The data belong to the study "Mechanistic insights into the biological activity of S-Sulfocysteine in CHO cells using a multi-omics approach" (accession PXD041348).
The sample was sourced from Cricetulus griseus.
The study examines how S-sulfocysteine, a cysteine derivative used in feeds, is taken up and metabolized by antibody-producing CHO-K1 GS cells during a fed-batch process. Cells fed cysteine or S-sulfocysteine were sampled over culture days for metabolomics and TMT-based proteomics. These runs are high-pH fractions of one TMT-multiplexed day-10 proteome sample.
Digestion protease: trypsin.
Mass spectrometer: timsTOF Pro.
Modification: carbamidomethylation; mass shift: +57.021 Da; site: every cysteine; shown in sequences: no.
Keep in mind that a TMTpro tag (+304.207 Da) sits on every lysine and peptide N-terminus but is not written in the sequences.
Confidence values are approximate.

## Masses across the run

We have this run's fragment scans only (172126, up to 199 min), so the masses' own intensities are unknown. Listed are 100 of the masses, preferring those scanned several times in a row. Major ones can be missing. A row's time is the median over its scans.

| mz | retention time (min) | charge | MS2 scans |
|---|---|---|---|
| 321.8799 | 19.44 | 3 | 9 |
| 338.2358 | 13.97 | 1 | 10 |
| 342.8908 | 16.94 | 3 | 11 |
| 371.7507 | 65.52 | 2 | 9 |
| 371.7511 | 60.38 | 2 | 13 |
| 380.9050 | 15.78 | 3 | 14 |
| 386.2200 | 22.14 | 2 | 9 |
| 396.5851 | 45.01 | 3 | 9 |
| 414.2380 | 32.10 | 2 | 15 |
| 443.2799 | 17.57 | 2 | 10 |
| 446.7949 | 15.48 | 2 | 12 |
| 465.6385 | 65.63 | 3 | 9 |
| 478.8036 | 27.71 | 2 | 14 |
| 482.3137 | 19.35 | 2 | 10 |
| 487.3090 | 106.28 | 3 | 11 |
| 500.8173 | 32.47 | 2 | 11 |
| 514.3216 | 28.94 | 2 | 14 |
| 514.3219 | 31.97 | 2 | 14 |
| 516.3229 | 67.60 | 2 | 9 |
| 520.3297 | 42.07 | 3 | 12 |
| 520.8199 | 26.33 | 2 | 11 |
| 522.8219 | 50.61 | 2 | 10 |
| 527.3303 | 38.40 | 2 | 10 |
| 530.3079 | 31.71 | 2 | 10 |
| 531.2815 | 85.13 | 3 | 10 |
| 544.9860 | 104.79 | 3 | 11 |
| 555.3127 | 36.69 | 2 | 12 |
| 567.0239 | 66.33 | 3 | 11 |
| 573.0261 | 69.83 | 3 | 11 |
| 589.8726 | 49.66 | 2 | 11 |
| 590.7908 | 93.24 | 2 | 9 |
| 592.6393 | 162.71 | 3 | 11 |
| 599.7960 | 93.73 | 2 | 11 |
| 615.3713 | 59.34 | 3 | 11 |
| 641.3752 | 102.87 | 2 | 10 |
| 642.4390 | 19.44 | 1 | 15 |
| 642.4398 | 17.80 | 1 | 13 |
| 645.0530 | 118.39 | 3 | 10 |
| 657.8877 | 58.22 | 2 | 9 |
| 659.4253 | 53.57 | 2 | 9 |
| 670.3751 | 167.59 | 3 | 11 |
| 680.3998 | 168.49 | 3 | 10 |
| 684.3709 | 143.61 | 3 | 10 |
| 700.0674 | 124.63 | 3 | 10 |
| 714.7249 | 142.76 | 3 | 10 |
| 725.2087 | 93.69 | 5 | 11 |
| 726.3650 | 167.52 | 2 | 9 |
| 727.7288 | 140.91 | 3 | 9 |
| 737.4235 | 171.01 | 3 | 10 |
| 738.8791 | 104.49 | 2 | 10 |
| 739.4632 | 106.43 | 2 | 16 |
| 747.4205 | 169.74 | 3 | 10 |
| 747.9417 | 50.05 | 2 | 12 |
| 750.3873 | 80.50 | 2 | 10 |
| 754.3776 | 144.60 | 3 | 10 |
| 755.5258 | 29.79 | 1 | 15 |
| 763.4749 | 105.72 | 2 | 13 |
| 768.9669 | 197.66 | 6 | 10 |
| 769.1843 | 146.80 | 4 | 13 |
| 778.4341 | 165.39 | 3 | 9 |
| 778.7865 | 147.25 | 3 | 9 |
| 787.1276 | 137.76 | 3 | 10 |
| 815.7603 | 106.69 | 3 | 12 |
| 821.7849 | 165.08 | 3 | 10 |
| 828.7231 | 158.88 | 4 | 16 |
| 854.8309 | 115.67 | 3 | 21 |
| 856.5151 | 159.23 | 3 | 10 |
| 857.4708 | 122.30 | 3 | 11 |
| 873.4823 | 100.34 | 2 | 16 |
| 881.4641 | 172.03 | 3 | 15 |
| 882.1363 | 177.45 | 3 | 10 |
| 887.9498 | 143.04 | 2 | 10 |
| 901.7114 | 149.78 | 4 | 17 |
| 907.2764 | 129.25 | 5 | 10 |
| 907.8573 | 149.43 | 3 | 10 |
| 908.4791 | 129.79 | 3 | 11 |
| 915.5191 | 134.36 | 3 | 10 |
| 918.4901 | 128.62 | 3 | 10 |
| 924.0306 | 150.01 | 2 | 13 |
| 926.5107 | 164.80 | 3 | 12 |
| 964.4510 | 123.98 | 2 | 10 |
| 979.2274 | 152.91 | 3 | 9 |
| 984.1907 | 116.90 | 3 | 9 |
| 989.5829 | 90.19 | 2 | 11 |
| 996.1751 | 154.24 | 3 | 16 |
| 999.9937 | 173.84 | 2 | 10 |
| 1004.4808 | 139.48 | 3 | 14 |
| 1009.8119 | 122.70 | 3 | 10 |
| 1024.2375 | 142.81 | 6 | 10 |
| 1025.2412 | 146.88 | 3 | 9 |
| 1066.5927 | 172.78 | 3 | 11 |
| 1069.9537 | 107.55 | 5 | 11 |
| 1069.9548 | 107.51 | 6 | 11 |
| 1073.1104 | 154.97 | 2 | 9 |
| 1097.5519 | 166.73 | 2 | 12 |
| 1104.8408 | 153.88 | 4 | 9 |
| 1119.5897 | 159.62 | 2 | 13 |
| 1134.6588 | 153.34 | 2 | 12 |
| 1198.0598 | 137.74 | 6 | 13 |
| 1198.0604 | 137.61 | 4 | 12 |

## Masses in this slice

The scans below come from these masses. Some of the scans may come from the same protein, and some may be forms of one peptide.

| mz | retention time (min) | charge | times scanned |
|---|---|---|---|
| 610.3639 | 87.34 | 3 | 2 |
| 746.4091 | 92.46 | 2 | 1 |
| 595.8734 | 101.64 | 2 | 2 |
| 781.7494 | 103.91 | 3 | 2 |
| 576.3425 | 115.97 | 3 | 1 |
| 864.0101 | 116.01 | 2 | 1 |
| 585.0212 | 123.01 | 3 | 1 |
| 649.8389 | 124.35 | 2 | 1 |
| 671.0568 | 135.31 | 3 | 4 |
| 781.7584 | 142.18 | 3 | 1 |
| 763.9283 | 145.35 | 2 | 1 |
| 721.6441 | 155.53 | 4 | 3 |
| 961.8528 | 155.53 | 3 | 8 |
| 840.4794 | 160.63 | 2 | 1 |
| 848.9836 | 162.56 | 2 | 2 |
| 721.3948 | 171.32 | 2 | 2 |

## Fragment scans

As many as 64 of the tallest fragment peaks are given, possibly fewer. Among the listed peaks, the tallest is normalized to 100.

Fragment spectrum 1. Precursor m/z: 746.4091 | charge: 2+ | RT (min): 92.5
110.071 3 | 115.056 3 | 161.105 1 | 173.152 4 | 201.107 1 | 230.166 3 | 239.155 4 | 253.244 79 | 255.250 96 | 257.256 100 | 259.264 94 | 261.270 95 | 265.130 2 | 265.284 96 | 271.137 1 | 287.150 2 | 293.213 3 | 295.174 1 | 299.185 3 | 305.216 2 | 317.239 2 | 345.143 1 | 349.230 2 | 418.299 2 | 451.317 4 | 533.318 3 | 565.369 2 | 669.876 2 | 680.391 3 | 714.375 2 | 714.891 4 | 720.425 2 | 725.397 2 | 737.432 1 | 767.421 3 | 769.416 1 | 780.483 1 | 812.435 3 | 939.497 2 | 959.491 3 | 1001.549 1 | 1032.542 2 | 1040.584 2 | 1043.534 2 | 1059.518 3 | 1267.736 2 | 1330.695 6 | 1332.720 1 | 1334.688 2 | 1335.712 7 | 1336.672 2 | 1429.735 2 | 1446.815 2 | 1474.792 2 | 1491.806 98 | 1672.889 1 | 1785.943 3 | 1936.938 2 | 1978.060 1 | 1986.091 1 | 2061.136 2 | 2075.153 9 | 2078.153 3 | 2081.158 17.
Fragment assignments: {"y1 +K": 451.317, "y2 +N": 565.369, "y3 +C": 725.397, "y4 +S": 812.435, "y5 +F": 959.491, "b1 +L": 418.299, "b2 +D": 533.318, "b3 +F": 680.391, "b4 +S": 767.421, "precursor": 1491.806, "tag ion": 305.216}
Assignment: LDFSCNK
Assignment confidence: high, 90%

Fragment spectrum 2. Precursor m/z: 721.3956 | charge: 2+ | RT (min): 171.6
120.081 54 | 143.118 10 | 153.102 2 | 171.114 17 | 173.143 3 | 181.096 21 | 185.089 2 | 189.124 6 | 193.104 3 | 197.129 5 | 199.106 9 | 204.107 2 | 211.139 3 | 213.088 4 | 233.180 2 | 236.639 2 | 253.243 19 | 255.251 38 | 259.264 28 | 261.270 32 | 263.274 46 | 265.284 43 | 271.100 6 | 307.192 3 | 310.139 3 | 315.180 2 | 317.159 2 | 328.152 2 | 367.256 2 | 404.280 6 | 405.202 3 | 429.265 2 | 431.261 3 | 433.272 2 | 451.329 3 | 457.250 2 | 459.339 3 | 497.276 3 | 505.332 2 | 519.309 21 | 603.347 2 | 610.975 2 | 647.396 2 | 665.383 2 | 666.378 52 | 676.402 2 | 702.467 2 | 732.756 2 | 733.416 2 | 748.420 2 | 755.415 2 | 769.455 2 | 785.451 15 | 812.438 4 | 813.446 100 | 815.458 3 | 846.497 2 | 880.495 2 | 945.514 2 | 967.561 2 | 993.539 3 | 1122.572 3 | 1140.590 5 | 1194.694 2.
Fragment assignments: {"y2 +GL": 189.124, "b1 +V": 404.280, "b2 +D": 519.309, "b3 +F": 666.378, "b4 +F": 813.446, "b7 +PTE": 1140.590, "y2-H2O": 171.114, "b6-H2O": 993.539, "b7-H2O": 1122.572, "a4": 785.451, "internal PTE-H2O": 310.139, "internal PTE": 328.152, "immonium F": 120.081}
Assignment: VDFFPTEIGL
Assignment confidence: very high, 99%

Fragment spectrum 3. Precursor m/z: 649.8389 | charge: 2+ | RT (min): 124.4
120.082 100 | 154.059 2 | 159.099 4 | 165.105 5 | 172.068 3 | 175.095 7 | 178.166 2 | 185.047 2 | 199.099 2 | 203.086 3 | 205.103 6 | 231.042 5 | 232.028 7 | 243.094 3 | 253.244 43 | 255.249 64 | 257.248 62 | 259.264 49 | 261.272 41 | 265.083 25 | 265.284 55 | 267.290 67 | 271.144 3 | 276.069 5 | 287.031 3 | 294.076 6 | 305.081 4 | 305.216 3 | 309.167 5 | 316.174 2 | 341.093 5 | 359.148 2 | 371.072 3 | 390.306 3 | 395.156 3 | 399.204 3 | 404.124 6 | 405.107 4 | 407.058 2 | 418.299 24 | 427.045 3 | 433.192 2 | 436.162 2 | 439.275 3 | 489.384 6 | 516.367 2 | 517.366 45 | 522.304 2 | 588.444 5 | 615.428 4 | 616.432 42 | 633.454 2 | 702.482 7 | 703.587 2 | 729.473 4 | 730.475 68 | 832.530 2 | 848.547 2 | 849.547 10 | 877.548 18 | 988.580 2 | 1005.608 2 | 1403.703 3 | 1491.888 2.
Fragment assignments: {"y2 +CD": 294.076, "b1 +L": 418.299, "b2 +V": 517.366, "b3 +V": 616.432, "b4 +N": 730.475, "b5 +F": 877.548, "b6 +Q": 1005.608, "y2-H2O": 276.069, "y3-H2O": 404.124, "y3-NH3": 405.107, "b6-NH3": 988.580, "a1": 390.306, "a3": 588.444, "a4": 702.482, "a5": 849.547, "internal FQC": 436.162, "immonium F": 120.082, "tag ion": 305.216}
Assignment: LVVNFQCD
Assignment confidence: very high, 99%

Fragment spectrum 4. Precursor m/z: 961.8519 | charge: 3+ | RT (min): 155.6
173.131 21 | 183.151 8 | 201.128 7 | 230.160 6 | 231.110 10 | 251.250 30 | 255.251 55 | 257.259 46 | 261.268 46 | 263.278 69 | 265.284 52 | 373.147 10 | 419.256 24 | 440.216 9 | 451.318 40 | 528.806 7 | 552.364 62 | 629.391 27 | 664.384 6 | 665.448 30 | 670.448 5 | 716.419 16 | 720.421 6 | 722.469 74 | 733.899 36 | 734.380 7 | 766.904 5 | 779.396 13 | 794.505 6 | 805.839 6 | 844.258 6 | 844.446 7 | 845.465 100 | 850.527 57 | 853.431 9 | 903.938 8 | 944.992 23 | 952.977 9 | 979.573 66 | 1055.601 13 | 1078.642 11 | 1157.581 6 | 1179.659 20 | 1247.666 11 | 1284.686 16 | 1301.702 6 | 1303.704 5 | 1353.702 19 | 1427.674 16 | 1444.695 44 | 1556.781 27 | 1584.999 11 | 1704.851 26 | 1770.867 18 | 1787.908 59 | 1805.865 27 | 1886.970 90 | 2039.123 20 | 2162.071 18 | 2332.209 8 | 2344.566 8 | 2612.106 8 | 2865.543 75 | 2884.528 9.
Fragment assignments: {"y1 +K": 451.318, "y2 +T": 552.364, "y3 +L": 665.448, "y4 +G": 722.469, "y6 +GA": 850.527, "y7 +E": 979.573, "y8 +V": 1078.642, "y11²⁺ +IFT": 720.421, "b1 +N": 419.256, "b3 +PL": 629.391, "b4 +S": 716.419, "b5 +E": 845.465, "b7 +PL": 1055.601, "b10 +NDC": 1444.695, "b12 +IF": 1704.851, "b17": 2162.071, "b10-NH3": 1427.674, "b14-H2O": 1886.970}
Assignment: NPLSEPLNDCIFTVEGAGLTK
Assignment confidence: very high, 99%

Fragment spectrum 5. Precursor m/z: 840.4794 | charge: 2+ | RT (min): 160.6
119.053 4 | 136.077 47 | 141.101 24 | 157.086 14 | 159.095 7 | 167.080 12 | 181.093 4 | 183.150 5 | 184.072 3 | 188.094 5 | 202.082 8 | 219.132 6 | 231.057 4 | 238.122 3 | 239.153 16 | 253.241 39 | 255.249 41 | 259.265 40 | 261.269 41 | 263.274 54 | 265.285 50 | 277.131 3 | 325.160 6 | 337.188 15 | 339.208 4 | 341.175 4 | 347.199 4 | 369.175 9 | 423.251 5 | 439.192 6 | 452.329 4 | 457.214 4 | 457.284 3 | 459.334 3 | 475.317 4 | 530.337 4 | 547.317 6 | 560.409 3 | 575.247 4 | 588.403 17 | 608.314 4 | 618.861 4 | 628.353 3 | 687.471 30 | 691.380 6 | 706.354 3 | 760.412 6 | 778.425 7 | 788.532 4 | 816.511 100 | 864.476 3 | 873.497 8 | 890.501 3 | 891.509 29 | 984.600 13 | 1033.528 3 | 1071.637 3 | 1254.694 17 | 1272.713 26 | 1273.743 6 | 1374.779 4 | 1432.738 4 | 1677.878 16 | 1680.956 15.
Fragment assignments: {"b2 +GL": 475.317, "b3 +L": 588.403, "b4 +V": 687.471, "b5 +E": 816.511, "b7 +PA": 984.600, "b8 +S": 1071.637, "b10 +NS": 1272.713, "b10-H2O": 1254.694, "a3": 560.409, "immonium Y": 136.077}
Assignment: GLLVEPASNSYLL
Assignment confidence: very high, 99%

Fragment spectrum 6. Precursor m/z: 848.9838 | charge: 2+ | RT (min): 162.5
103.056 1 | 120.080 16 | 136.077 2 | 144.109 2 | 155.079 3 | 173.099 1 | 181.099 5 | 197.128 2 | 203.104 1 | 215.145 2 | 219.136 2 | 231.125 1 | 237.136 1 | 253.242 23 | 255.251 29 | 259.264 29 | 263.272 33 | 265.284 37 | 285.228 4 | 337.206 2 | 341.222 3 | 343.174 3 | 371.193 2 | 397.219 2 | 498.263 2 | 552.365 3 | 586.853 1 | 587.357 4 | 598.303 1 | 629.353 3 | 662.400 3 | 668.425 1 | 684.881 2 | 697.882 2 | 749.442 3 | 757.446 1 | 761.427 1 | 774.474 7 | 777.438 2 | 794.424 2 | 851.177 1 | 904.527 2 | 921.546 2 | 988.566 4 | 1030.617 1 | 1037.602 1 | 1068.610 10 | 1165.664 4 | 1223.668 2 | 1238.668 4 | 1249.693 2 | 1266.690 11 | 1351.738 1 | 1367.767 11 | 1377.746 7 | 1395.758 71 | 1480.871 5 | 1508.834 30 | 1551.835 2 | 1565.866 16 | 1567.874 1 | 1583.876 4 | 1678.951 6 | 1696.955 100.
Relative to scan 2, the neutral mass is about 255.18 Da heavier. Moved by the same mass: that scan's b2 to 774.474 (b4 here), b3 to 921.546 (b5 here), b4 to 1068.610 (b6 here), b7 to 1395.758 (b9 here).
Fragment assignments: {"y6": 629.353, "b4": 774.474, "b5 +F": 921.546, "b6 +F": 1068.610, "b7 +P": 1165.664, "b9 +TE": 1395.758, "b10 +I": 1508.834, "b11 +G": 1565.866, "b4-NH3": 757.446, "b5-NH3": 904.527, "b8-NH3": 1249.693, "b9-H2O": 1377.746, "a9": 1367.767, "precursor": 1696.955, "immonium F": 120.080}
Assignment: VRVDFFPTEIGL
Assignment confidence: very high, 99%

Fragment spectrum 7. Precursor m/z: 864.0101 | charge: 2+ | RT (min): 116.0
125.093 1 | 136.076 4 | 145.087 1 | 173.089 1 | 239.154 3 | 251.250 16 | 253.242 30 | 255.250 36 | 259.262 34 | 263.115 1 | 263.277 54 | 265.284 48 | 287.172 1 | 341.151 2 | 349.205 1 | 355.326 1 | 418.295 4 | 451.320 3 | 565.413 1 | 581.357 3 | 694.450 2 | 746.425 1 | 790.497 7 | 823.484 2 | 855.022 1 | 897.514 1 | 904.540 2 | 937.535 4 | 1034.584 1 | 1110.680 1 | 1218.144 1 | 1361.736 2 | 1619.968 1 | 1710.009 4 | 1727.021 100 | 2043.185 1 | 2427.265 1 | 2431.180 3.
Fragment assignments: {"y1 +K": 451.320, "y4 +PEI": 790.497, "y5 +N": 904.540, "b1 +L": 418.295, "b2 +Y": 581.357, "b3 +L": 694.450, "b4 +E": 823.484, "b5 +N": 937.535, "b6 +P": 1034.584, "precursor-H2O²⁺": 855.022, "precursor": 1727.021, "immonium Y": 136.076}
Assignment: LYLENPEIK
Assignment confidence: high, 90%

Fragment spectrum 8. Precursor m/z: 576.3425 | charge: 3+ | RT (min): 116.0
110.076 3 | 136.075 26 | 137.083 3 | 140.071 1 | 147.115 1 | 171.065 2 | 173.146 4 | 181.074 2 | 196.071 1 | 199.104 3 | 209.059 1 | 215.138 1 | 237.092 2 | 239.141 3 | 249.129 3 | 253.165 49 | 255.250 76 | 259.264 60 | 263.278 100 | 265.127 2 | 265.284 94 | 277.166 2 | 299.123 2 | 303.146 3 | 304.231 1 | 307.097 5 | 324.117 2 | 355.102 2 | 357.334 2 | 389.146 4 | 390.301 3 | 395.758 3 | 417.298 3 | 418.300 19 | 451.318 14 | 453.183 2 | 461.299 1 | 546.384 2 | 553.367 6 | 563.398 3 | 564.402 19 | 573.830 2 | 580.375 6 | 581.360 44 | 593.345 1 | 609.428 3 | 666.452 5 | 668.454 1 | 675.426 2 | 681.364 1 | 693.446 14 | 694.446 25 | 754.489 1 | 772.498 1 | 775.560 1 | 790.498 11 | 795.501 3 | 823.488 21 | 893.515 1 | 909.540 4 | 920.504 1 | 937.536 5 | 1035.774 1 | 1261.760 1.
The same neutral mass as scan 7, at another charge and at about the same time. The peaks in common include that scan's b1, b2, b3, b4, b5, y1 and y4.
Fragment assignments: {"y1 +K": 451.318, "y2 +I": 564.402, "y3 +E": 693.446, "y4 +P": 790.498, "y4²⁺": 395.758, "y7²⁺ +LEN": 573.830, "b1 +L": 418.300, "b2 +Y": 581.360, "b3 +L": 694.446, "b4 +E": 823.488, "b5 +N": 937.536, "y3-H2O": 675.426, "y4-H2O": 772.498, "b5-NH3": 920.504, "a1": 390.301, "a2": 553.367, "a3": 666.452, "a5": 909.540, "immonium Y": 136.075}
Assignment: LYLENPEIK
Assignment confidence: very high, 99%

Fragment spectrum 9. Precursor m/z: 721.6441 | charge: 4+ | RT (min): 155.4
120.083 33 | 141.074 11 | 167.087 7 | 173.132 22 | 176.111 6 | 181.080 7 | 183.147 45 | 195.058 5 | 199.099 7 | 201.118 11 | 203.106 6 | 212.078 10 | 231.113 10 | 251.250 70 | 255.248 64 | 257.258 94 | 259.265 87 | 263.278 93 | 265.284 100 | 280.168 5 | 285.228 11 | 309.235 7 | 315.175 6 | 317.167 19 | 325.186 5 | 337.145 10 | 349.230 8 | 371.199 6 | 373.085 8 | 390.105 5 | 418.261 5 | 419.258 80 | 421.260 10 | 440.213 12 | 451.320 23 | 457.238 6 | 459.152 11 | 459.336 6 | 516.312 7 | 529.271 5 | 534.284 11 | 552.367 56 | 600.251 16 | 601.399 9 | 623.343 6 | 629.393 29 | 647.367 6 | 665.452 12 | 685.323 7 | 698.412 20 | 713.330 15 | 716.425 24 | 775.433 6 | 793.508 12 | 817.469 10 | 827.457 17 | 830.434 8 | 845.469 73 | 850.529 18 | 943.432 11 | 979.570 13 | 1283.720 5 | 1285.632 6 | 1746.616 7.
The same neutral mass as scan 4, at another charge and at about the same time. Shared peaks include scan 4's b3, b4, b5, y1, y2, y3, y6 and y7.
Fragment assignments: {"y1 +K": 451.320, "y2 +T": 552.367, "y3 +L": 665.452, "y5 +AG": 793.508, "y6 +G": 850.529, "y7 +E": 979.570, "b1 +N": 419.258, "b2 +P": 516.312, "b3 +L": 629.393, "b4 +S": 716.425, "b5 +E": 845.469, "b4-H2O": 698.412, "b5-H2O": 827.457, "a3": 601.399, "a5": 817.469, "internal PLN": 325.186, "internal NDC": 390.105, "internal PLND": 440.213, "internal PLNDCI": 713.330, "immonium F": 120.083}
Assignment: NPLSEPLNDCIFTVEGAGLTK
Assignment confidence: very high, 99%

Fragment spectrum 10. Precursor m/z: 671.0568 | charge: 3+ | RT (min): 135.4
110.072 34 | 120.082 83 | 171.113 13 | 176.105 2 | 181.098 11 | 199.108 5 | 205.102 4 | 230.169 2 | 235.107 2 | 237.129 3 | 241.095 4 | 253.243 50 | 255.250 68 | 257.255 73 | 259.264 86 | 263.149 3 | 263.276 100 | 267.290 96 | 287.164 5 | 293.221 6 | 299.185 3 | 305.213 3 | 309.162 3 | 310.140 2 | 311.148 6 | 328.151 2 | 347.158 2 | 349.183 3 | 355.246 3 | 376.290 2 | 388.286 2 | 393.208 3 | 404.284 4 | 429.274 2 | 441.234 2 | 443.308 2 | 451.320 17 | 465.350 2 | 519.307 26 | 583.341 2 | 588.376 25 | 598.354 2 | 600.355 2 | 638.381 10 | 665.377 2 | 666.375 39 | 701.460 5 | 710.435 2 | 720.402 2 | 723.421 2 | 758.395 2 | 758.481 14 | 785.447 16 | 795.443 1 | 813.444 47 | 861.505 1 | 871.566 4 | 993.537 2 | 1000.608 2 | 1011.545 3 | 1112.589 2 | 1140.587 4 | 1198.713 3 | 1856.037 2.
Against scan 2, this peptide measures about 569.37 Da heavier. The peaks in common include scan 2's b1, b2, b3, b4 and b7. Moved by the same mass: that scan's y2 to 758.481 (y4 here).
Fragment assignments: {"y1 +K": 451.320, "y2 +H": 588.376, "y3 +L": 701.460, "y4 +G": 758.481, "y5 +I": 871.566, "y6 +E": 1000.608, "y8 +PT": 1198.713, "b1 +V": 404.284, "b2 +D": 519.307, "b3 +F": 666.375, "b4 +F": 813.444, "b6 +PT": 1011.545, "b7 +E": 1140.587, "b6-H2O": 993.537, "a1": 376.290, "a3": 638.381, "a4": 785.447, "a7": 1112.589, "precursor-NH3³⁺": 665.377, "internal PTE-H2O": 310.140, "internal PTE": 328.151, "internal PTEI": 441.234, "immonium H": 110.072, "immonium F": 120.082, "tag ion": 305.213}
Assignment: VDFFPTEIGLHK
Assignment confidence: very high, 99%

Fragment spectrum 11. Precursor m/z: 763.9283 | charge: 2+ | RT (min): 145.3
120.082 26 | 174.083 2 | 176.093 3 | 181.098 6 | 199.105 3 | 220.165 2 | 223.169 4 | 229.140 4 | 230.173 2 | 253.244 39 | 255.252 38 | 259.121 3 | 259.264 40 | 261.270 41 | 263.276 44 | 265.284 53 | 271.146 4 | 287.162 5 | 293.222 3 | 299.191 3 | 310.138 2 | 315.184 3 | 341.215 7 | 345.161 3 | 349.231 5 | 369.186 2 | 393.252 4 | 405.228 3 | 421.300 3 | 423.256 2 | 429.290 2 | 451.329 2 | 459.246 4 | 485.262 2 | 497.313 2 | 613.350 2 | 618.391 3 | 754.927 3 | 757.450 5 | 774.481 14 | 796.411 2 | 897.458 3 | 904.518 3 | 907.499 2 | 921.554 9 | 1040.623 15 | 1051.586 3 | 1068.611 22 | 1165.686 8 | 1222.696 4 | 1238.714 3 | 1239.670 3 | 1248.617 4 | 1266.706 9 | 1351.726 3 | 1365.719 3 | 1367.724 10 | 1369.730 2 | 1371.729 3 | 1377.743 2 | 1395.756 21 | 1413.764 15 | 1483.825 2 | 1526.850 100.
Against scan 6, this peptide measures about 170.11 Da lighter. Recurring here: scan 6's b4, b5, b6, b7 and b9. Moved by the same mass: that scan's y6 to 459.246 (y4 here).
Fragment assignments: {"y4": 459.246, "b4": 774.481, "b5 +F": 921.554, "b6 +F": 1068.611, "b7 +P": 1165.686, "b8 +T": 1266.706, "b9 +E": 1395.756, "b4-NH3": 757.450, "b5-NH3": 904.518, "b6-NH3": 1051.586, "b9-H2O": 1377.743, "a6": 1040.623, "precursor-H2O²⁺": 754.927, "precursor": 1526.850, "immonium F": 120.082}
Assignment: VRVDFFPTEI
Assignment confidence: very high, 99%

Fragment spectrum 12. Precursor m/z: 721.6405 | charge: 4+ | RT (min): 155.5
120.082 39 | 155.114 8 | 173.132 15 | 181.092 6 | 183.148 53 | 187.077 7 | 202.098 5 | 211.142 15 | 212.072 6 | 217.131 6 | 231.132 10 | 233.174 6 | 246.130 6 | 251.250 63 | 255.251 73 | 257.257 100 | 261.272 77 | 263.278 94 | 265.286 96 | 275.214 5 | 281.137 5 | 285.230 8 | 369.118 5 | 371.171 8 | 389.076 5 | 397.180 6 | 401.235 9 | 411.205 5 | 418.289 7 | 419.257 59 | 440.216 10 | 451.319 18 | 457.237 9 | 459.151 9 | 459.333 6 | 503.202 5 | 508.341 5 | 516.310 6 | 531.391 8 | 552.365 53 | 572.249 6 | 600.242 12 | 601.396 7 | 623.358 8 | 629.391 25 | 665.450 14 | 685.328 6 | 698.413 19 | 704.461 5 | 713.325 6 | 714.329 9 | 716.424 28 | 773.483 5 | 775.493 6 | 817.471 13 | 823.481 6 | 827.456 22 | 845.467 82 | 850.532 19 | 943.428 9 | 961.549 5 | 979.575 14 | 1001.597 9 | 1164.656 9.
The same neutral mass as scan 4, at another charge and at about the same time. The peaks in common include scan 4's b3, b4, b5, y1, y2, y3, y6 and y7.
Fragment assignments: {"y1 +K": 451.319, "y2 +T": 552.365, "y3 +L": 665.450, "y6 +GAG": 850.532, "y7 +E": 979.575, "b1 +N": 419.257, "b2 +P": 516.310, "b3 +L": 629.391, "b4 +S": 716.424, "b5 +E": 845.467, "y4-H2O": 704.461, "y5-H2O": 775.493, "b4-H2O": 698.413, "b5-H2O": 827.456, "a3": 601.396, "a5": 817.471, "internal PLND": 440.216, "internal PLNDC": 600.242, "internal PLNDCI": 713.325, "immonium F": 120.082}
Assignment: NPLSEPLNDCIFTVEGAGLTK
Assignment confidence: very high, 99%

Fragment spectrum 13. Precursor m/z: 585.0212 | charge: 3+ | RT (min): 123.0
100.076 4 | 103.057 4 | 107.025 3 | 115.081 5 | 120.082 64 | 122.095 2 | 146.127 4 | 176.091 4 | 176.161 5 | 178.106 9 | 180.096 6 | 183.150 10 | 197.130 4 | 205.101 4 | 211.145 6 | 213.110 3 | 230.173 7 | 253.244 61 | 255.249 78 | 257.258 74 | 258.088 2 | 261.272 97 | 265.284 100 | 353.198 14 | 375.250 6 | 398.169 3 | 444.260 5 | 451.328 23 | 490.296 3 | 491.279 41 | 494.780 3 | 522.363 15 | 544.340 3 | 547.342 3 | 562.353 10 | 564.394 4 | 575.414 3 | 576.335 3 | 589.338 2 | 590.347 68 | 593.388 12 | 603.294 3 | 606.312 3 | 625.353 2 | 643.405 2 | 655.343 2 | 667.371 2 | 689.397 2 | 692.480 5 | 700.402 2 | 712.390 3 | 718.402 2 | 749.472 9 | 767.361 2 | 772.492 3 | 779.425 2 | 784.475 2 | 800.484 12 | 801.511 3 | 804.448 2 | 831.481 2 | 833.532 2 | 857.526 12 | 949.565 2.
Fragment assignments: {"y1 +K": 451.328, "y2 +A": 522.363, "y3 +A": 593.388, "y5 +GV": 749.472, "y5²⁺": 375.250, "y11²⁺": 689.397, "b2 +AD": 491.279, "b3 +V": 590.347, "b5 +PL": 800.484, "a3": 562.353, "a5": 772.492, "immonium F": 120.082}
Assignment: ADVPLGFGVAAK
Assignment confidence: very high, 99%

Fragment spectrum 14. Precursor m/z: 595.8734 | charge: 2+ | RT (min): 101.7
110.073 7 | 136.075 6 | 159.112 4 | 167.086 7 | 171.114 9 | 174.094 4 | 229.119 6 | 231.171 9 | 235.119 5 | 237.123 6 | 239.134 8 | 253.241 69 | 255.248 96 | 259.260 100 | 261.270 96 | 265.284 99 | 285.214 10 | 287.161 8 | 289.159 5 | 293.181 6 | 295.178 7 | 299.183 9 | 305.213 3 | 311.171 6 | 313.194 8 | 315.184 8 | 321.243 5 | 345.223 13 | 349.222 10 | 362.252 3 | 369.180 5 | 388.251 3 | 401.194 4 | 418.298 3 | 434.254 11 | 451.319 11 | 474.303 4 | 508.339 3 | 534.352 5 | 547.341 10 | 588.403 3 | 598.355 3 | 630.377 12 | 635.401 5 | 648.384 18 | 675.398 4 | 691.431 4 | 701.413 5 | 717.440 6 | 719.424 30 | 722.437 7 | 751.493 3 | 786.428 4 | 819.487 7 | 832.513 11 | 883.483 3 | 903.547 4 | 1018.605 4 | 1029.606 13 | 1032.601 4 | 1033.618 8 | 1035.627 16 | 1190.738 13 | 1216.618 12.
Fragment assignments: {"y4": 474.303, "b1 +L": 418.298, "b3 +VA": 588.403, "b4 +E": 717.440, "b6 +VS": 903.547, "precursor": 1190.738, "tag ion": 305.213}
Assignment: LVAEVSLR
Assignment confidence: high, 90%
Likely co-fragmented peptide: EITALAPSTM(ox)K (3+), giving y1 451.319, b2 547.341, y2 598.355, b3 648.384, b4 719.424, b5 832.513, y5 883.483

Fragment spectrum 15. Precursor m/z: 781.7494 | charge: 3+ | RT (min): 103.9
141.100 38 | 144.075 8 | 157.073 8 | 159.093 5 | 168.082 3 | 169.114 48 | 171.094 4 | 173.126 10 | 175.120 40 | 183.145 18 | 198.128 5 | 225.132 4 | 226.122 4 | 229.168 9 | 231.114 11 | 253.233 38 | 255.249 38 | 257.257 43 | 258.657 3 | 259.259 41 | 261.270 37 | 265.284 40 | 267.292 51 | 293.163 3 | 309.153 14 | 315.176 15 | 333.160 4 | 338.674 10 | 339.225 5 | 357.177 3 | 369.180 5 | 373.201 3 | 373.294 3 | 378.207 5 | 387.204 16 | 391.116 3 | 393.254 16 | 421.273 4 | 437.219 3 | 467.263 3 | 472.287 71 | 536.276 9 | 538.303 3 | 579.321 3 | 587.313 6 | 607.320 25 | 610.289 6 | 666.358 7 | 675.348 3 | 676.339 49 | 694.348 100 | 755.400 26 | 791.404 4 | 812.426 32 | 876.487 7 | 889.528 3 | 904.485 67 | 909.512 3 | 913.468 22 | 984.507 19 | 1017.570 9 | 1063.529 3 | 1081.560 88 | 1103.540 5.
Fragment assignments: {"y1 +R": 175.120, "y4 +PVT": 472.287, "y5 +D": 587.313, "y7 +PA": 755.400, "y7²⁺": 378.207, "y8 +G": 812.426, "y9 +T": 913.468, "y10 +A": 984.507, "y11 +P": 1081.560, "b2 +AC": 536.276, "b3 +A": 607.320, "b4 +S": 694.348, "b5 +P": 791.404, "b6 +L": 904.485, "b7 +L": 1017.570, "b4-H2O": 676.339, "a3": 579.321, "a4": 666.358, "a6": 876.487}
Assignment: ACASPLLSSAPATGPADPVTR
Assignment confidence: very high, 99%

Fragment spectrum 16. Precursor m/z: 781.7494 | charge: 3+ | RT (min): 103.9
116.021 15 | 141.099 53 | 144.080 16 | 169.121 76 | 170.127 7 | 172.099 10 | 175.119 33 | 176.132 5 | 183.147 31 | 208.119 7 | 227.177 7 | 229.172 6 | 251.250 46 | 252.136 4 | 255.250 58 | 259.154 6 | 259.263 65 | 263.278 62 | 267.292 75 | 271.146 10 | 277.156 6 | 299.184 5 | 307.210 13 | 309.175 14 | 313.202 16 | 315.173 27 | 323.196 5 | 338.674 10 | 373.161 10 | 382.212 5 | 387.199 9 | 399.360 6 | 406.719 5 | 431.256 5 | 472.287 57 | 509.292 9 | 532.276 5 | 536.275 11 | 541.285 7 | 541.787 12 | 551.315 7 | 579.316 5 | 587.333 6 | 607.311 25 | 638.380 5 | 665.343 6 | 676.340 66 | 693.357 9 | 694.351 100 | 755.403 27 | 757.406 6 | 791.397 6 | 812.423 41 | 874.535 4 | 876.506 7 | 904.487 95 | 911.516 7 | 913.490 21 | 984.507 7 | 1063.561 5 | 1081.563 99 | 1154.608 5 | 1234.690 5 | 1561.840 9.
The same precursor as scan 15 and at about the same time. Recurring here: that scan's b5, b6, y1, y4, y7, y8, y10 and y11.
Fragment assignments: {"y1 +R": 175.119, "y4 +PVT": 472.287, "y7 +PAD": 755.403, "y8 +G": 812.423, "y8²⁺": 406.719, "y10 +AT": 984.507, "y11 +P": 1081.563, "y11²⁺": 541.285, "b2 +AC": 536.275, "b3 +A": 607.311, "b4 +S": 694.351, "b5 +P": 791.397, "b6 +L": 904.487, "y11-H2O": 1063.561, "y11-H2O²⁺": 532.276, "b4-H2O": 676.340, "a3": 579.316, "internal LL": 227.177}
Assignment: ACASPLLSSAPATGPADPVTR
Assignment confidence: very high, 99%

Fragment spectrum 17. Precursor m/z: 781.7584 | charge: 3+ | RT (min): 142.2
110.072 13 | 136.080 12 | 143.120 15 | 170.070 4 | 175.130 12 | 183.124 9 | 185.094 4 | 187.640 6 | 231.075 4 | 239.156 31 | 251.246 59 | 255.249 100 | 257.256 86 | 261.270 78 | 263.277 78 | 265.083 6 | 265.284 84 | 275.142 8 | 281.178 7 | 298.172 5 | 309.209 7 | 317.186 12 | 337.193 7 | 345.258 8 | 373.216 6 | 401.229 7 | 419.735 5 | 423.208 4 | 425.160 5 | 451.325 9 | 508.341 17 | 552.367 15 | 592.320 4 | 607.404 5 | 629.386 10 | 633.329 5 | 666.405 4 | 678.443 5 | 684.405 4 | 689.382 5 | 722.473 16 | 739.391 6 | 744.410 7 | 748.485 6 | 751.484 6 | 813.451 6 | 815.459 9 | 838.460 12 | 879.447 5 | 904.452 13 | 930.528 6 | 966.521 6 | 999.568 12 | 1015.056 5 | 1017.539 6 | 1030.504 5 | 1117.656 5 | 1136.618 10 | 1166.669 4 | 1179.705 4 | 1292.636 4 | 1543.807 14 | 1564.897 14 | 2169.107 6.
Compared with scan 4, the neutral mass is about 540.28 Da lighter. Shared peaks include that scan's y1, y2 and y4.
Fragment assignments: {"y1 +K": 451.325, "y2 +T": 552.367, "y4 +GL": 722.473, "y9": 1179.705, "b3 +PLN": 629.386, "b4 +D": 744.410, "b5 +C": 904.452, "b6 +I": 1017.539}
Assignment: PLNDCIFTVEGAGLTK
Assignment confidence: moderate, 80%

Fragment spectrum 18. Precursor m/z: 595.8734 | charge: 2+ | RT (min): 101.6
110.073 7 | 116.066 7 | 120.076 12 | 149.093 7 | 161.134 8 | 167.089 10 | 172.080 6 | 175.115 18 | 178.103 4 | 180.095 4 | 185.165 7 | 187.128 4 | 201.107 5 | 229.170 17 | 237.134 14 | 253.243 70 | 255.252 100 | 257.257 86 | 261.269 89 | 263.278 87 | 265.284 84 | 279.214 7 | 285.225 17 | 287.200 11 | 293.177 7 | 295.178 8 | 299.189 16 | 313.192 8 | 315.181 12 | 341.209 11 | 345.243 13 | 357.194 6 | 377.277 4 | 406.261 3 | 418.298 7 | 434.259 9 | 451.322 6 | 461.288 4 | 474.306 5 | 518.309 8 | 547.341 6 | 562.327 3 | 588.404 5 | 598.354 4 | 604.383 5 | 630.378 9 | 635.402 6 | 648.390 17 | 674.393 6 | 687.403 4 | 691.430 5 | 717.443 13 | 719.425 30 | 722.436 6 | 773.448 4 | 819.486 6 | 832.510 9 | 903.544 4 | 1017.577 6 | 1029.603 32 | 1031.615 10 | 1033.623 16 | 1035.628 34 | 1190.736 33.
The same precursor as scan 14 and at about the same time. The peaks in common include scan 14's b1, b3, b4, b6 and y4.
Fragment assignments: {"y4": 474.306, "y6 +AE": 674.393, "y7 +V": 773.448, "b1 +L": 418.298, "b3 +VA": 588.404, "b4 +E": 717.443, "b6 +VS": 903.544, "y5-H2O²⁺": 293.177, "precursor": 1190.736}
Assignment: LVAEVSLR
Assignment confidence: high, 90%

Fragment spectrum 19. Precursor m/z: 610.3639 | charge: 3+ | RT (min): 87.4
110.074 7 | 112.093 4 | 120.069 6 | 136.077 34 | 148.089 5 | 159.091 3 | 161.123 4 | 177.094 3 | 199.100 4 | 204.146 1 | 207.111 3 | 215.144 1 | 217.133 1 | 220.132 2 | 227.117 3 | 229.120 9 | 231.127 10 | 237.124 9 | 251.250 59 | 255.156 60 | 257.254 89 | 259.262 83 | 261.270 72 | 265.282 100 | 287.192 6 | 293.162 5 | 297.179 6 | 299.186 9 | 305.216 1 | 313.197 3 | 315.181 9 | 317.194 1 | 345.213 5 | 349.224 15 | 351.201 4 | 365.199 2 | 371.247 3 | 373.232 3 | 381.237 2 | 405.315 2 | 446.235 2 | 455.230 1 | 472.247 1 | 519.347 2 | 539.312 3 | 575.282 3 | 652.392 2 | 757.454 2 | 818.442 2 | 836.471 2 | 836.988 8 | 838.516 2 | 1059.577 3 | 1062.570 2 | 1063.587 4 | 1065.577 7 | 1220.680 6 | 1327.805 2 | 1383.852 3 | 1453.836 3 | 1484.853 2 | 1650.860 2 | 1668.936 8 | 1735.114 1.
Fragment assignments: {"y3 +AAR": 317.194, "y4 +E": 446.235, "y5 +E": 575.282, "y10": 1453.836, "b2 +AY": 539.312, "b3 +L": 652.392, "b7": 1383.852, "immonium Y": 136.077, "tag ion": 305.216}
Assignment: AYLLGKEEAAR
Assignment confidence: high, 90%

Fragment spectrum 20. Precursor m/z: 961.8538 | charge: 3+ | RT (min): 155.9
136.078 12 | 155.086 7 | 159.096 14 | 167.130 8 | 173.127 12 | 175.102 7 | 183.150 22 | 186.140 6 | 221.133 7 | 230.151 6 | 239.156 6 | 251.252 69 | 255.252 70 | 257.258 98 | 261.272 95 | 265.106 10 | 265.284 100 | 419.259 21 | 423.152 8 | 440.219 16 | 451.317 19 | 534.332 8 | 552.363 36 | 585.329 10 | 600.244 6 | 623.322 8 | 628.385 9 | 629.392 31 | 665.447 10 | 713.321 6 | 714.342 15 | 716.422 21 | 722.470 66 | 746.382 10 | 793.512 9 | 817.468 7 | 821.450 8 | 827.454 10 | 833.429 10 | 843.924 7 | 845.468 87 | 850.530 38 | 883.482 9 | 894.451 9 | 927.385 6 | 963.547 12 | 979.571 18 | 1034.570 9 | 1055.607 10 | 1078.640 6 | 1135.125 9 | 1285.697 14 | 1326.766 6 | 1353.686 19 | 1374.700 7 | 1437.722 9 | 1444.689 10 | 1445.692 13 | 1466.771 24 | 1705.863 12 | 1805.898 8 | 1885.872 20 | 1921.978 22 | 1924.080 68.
The same precursor as scan 4 and at about the same time. Shared peaks include scan 4's b10, y1, y2, y3, y4, y6, y7 and y8.
Fragment assignments: {"y1 +K": 451.317, "y2 +T": 552.363, "y3 +L": 665.447, "y4 +G": 722.470, "y5 +A": 793.512, "y6 +G": 850.530, "y7 +E": 979.571, "y8 +V": 1078.640, "y10 +FT": 1326.766, "b1 +N": 419.259, "b3 +PL": 629.392, "b4 +S": 716.422, "b5 +E": 845.468, "b7 +PL": 1055.607, "b10 +NDC": 1444.689, "b13 +IFT": 1805.898, "b5-H2O": 827.454, "a5": 817.468, "internal PLNDC": 600.244, "internal PLNDCI": 713.321, "b10 M+1": 1445.692}
Assignment: NPLSEPLNDCIFTVEGAGLTK
Assignment confidence: very high, 99%

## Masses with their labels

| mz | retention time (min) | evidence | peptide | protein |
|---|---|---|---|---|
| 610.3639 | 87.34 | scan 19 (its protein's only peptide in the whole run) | AYLLGKEEAAR | Sequestosome-1 (A0A8C2LR81) (rests on one peptide) |
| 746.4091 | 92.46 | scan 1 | LDFSCNK | Lrch3 |
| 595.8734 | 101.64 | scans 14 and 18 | LVAEVSLR | Tgm2 |
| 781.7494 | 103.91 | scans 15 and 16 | ACASPLLSSAPATGPADPVTR | Lrch3 |
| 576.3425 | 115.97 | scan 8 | LYLENPEIK | Tgm2 |
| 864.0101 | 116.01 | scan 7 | LYLENPEIK | Tgm2 |
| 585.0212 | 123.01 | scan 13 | ADVPLGFGVAAK | 60S ribosome subunit biogenesis protein NIP7 homolog (A0A8C2LLW7) |
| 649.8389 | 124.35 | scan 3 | LVVNFQCD | Tgm2 |
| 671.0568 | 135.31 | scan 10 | VDFFPTEIGLHK | Tgm2 |
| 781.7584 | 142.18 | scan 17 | PLNDCIFTVEGAGLTK (uncertain) | Tgm2, if the peptide is right |
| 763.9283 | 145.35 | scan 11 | VRVDFFPTEI | Tgm2 |
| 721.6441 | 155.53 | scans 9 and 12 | NPLSEPLNDCIFTVEGAGLTK | Tgm2 |
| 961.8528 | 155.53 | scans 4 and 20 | NPLSEPLNDCIFTVEGAGLTK | Tgm2 |
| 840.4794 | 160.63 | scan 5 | GLLVEPASNSYLL | Tgm2 |
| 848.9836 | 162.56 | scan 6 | VRVDFFPTEIGL | Tgm2 |
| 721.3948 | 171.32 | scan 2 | VDFFPTEIGL | Tgm2 |

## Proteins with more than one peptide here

- Scans 1, 15 and 16: 2 peptides of DISP complex protein LRCH3 isoform X8 (Lrch3, A0A8C2MAN6). These scans cover residues 223-229 and 622-642 of its 795 residues.
- Scans 2, 3, 4, 5, 6, 7, 8, 9, 10, 11, 12, 14, 18 and 20: 9 peptides of Protein-glutamine gamma-glutamyltransferase 2 (Tgm2, G3GXZ0). These scans cover residues 564-576, 581-589, 602-630 and 649-670 of its 686 residues. Scan 17 may belong here too.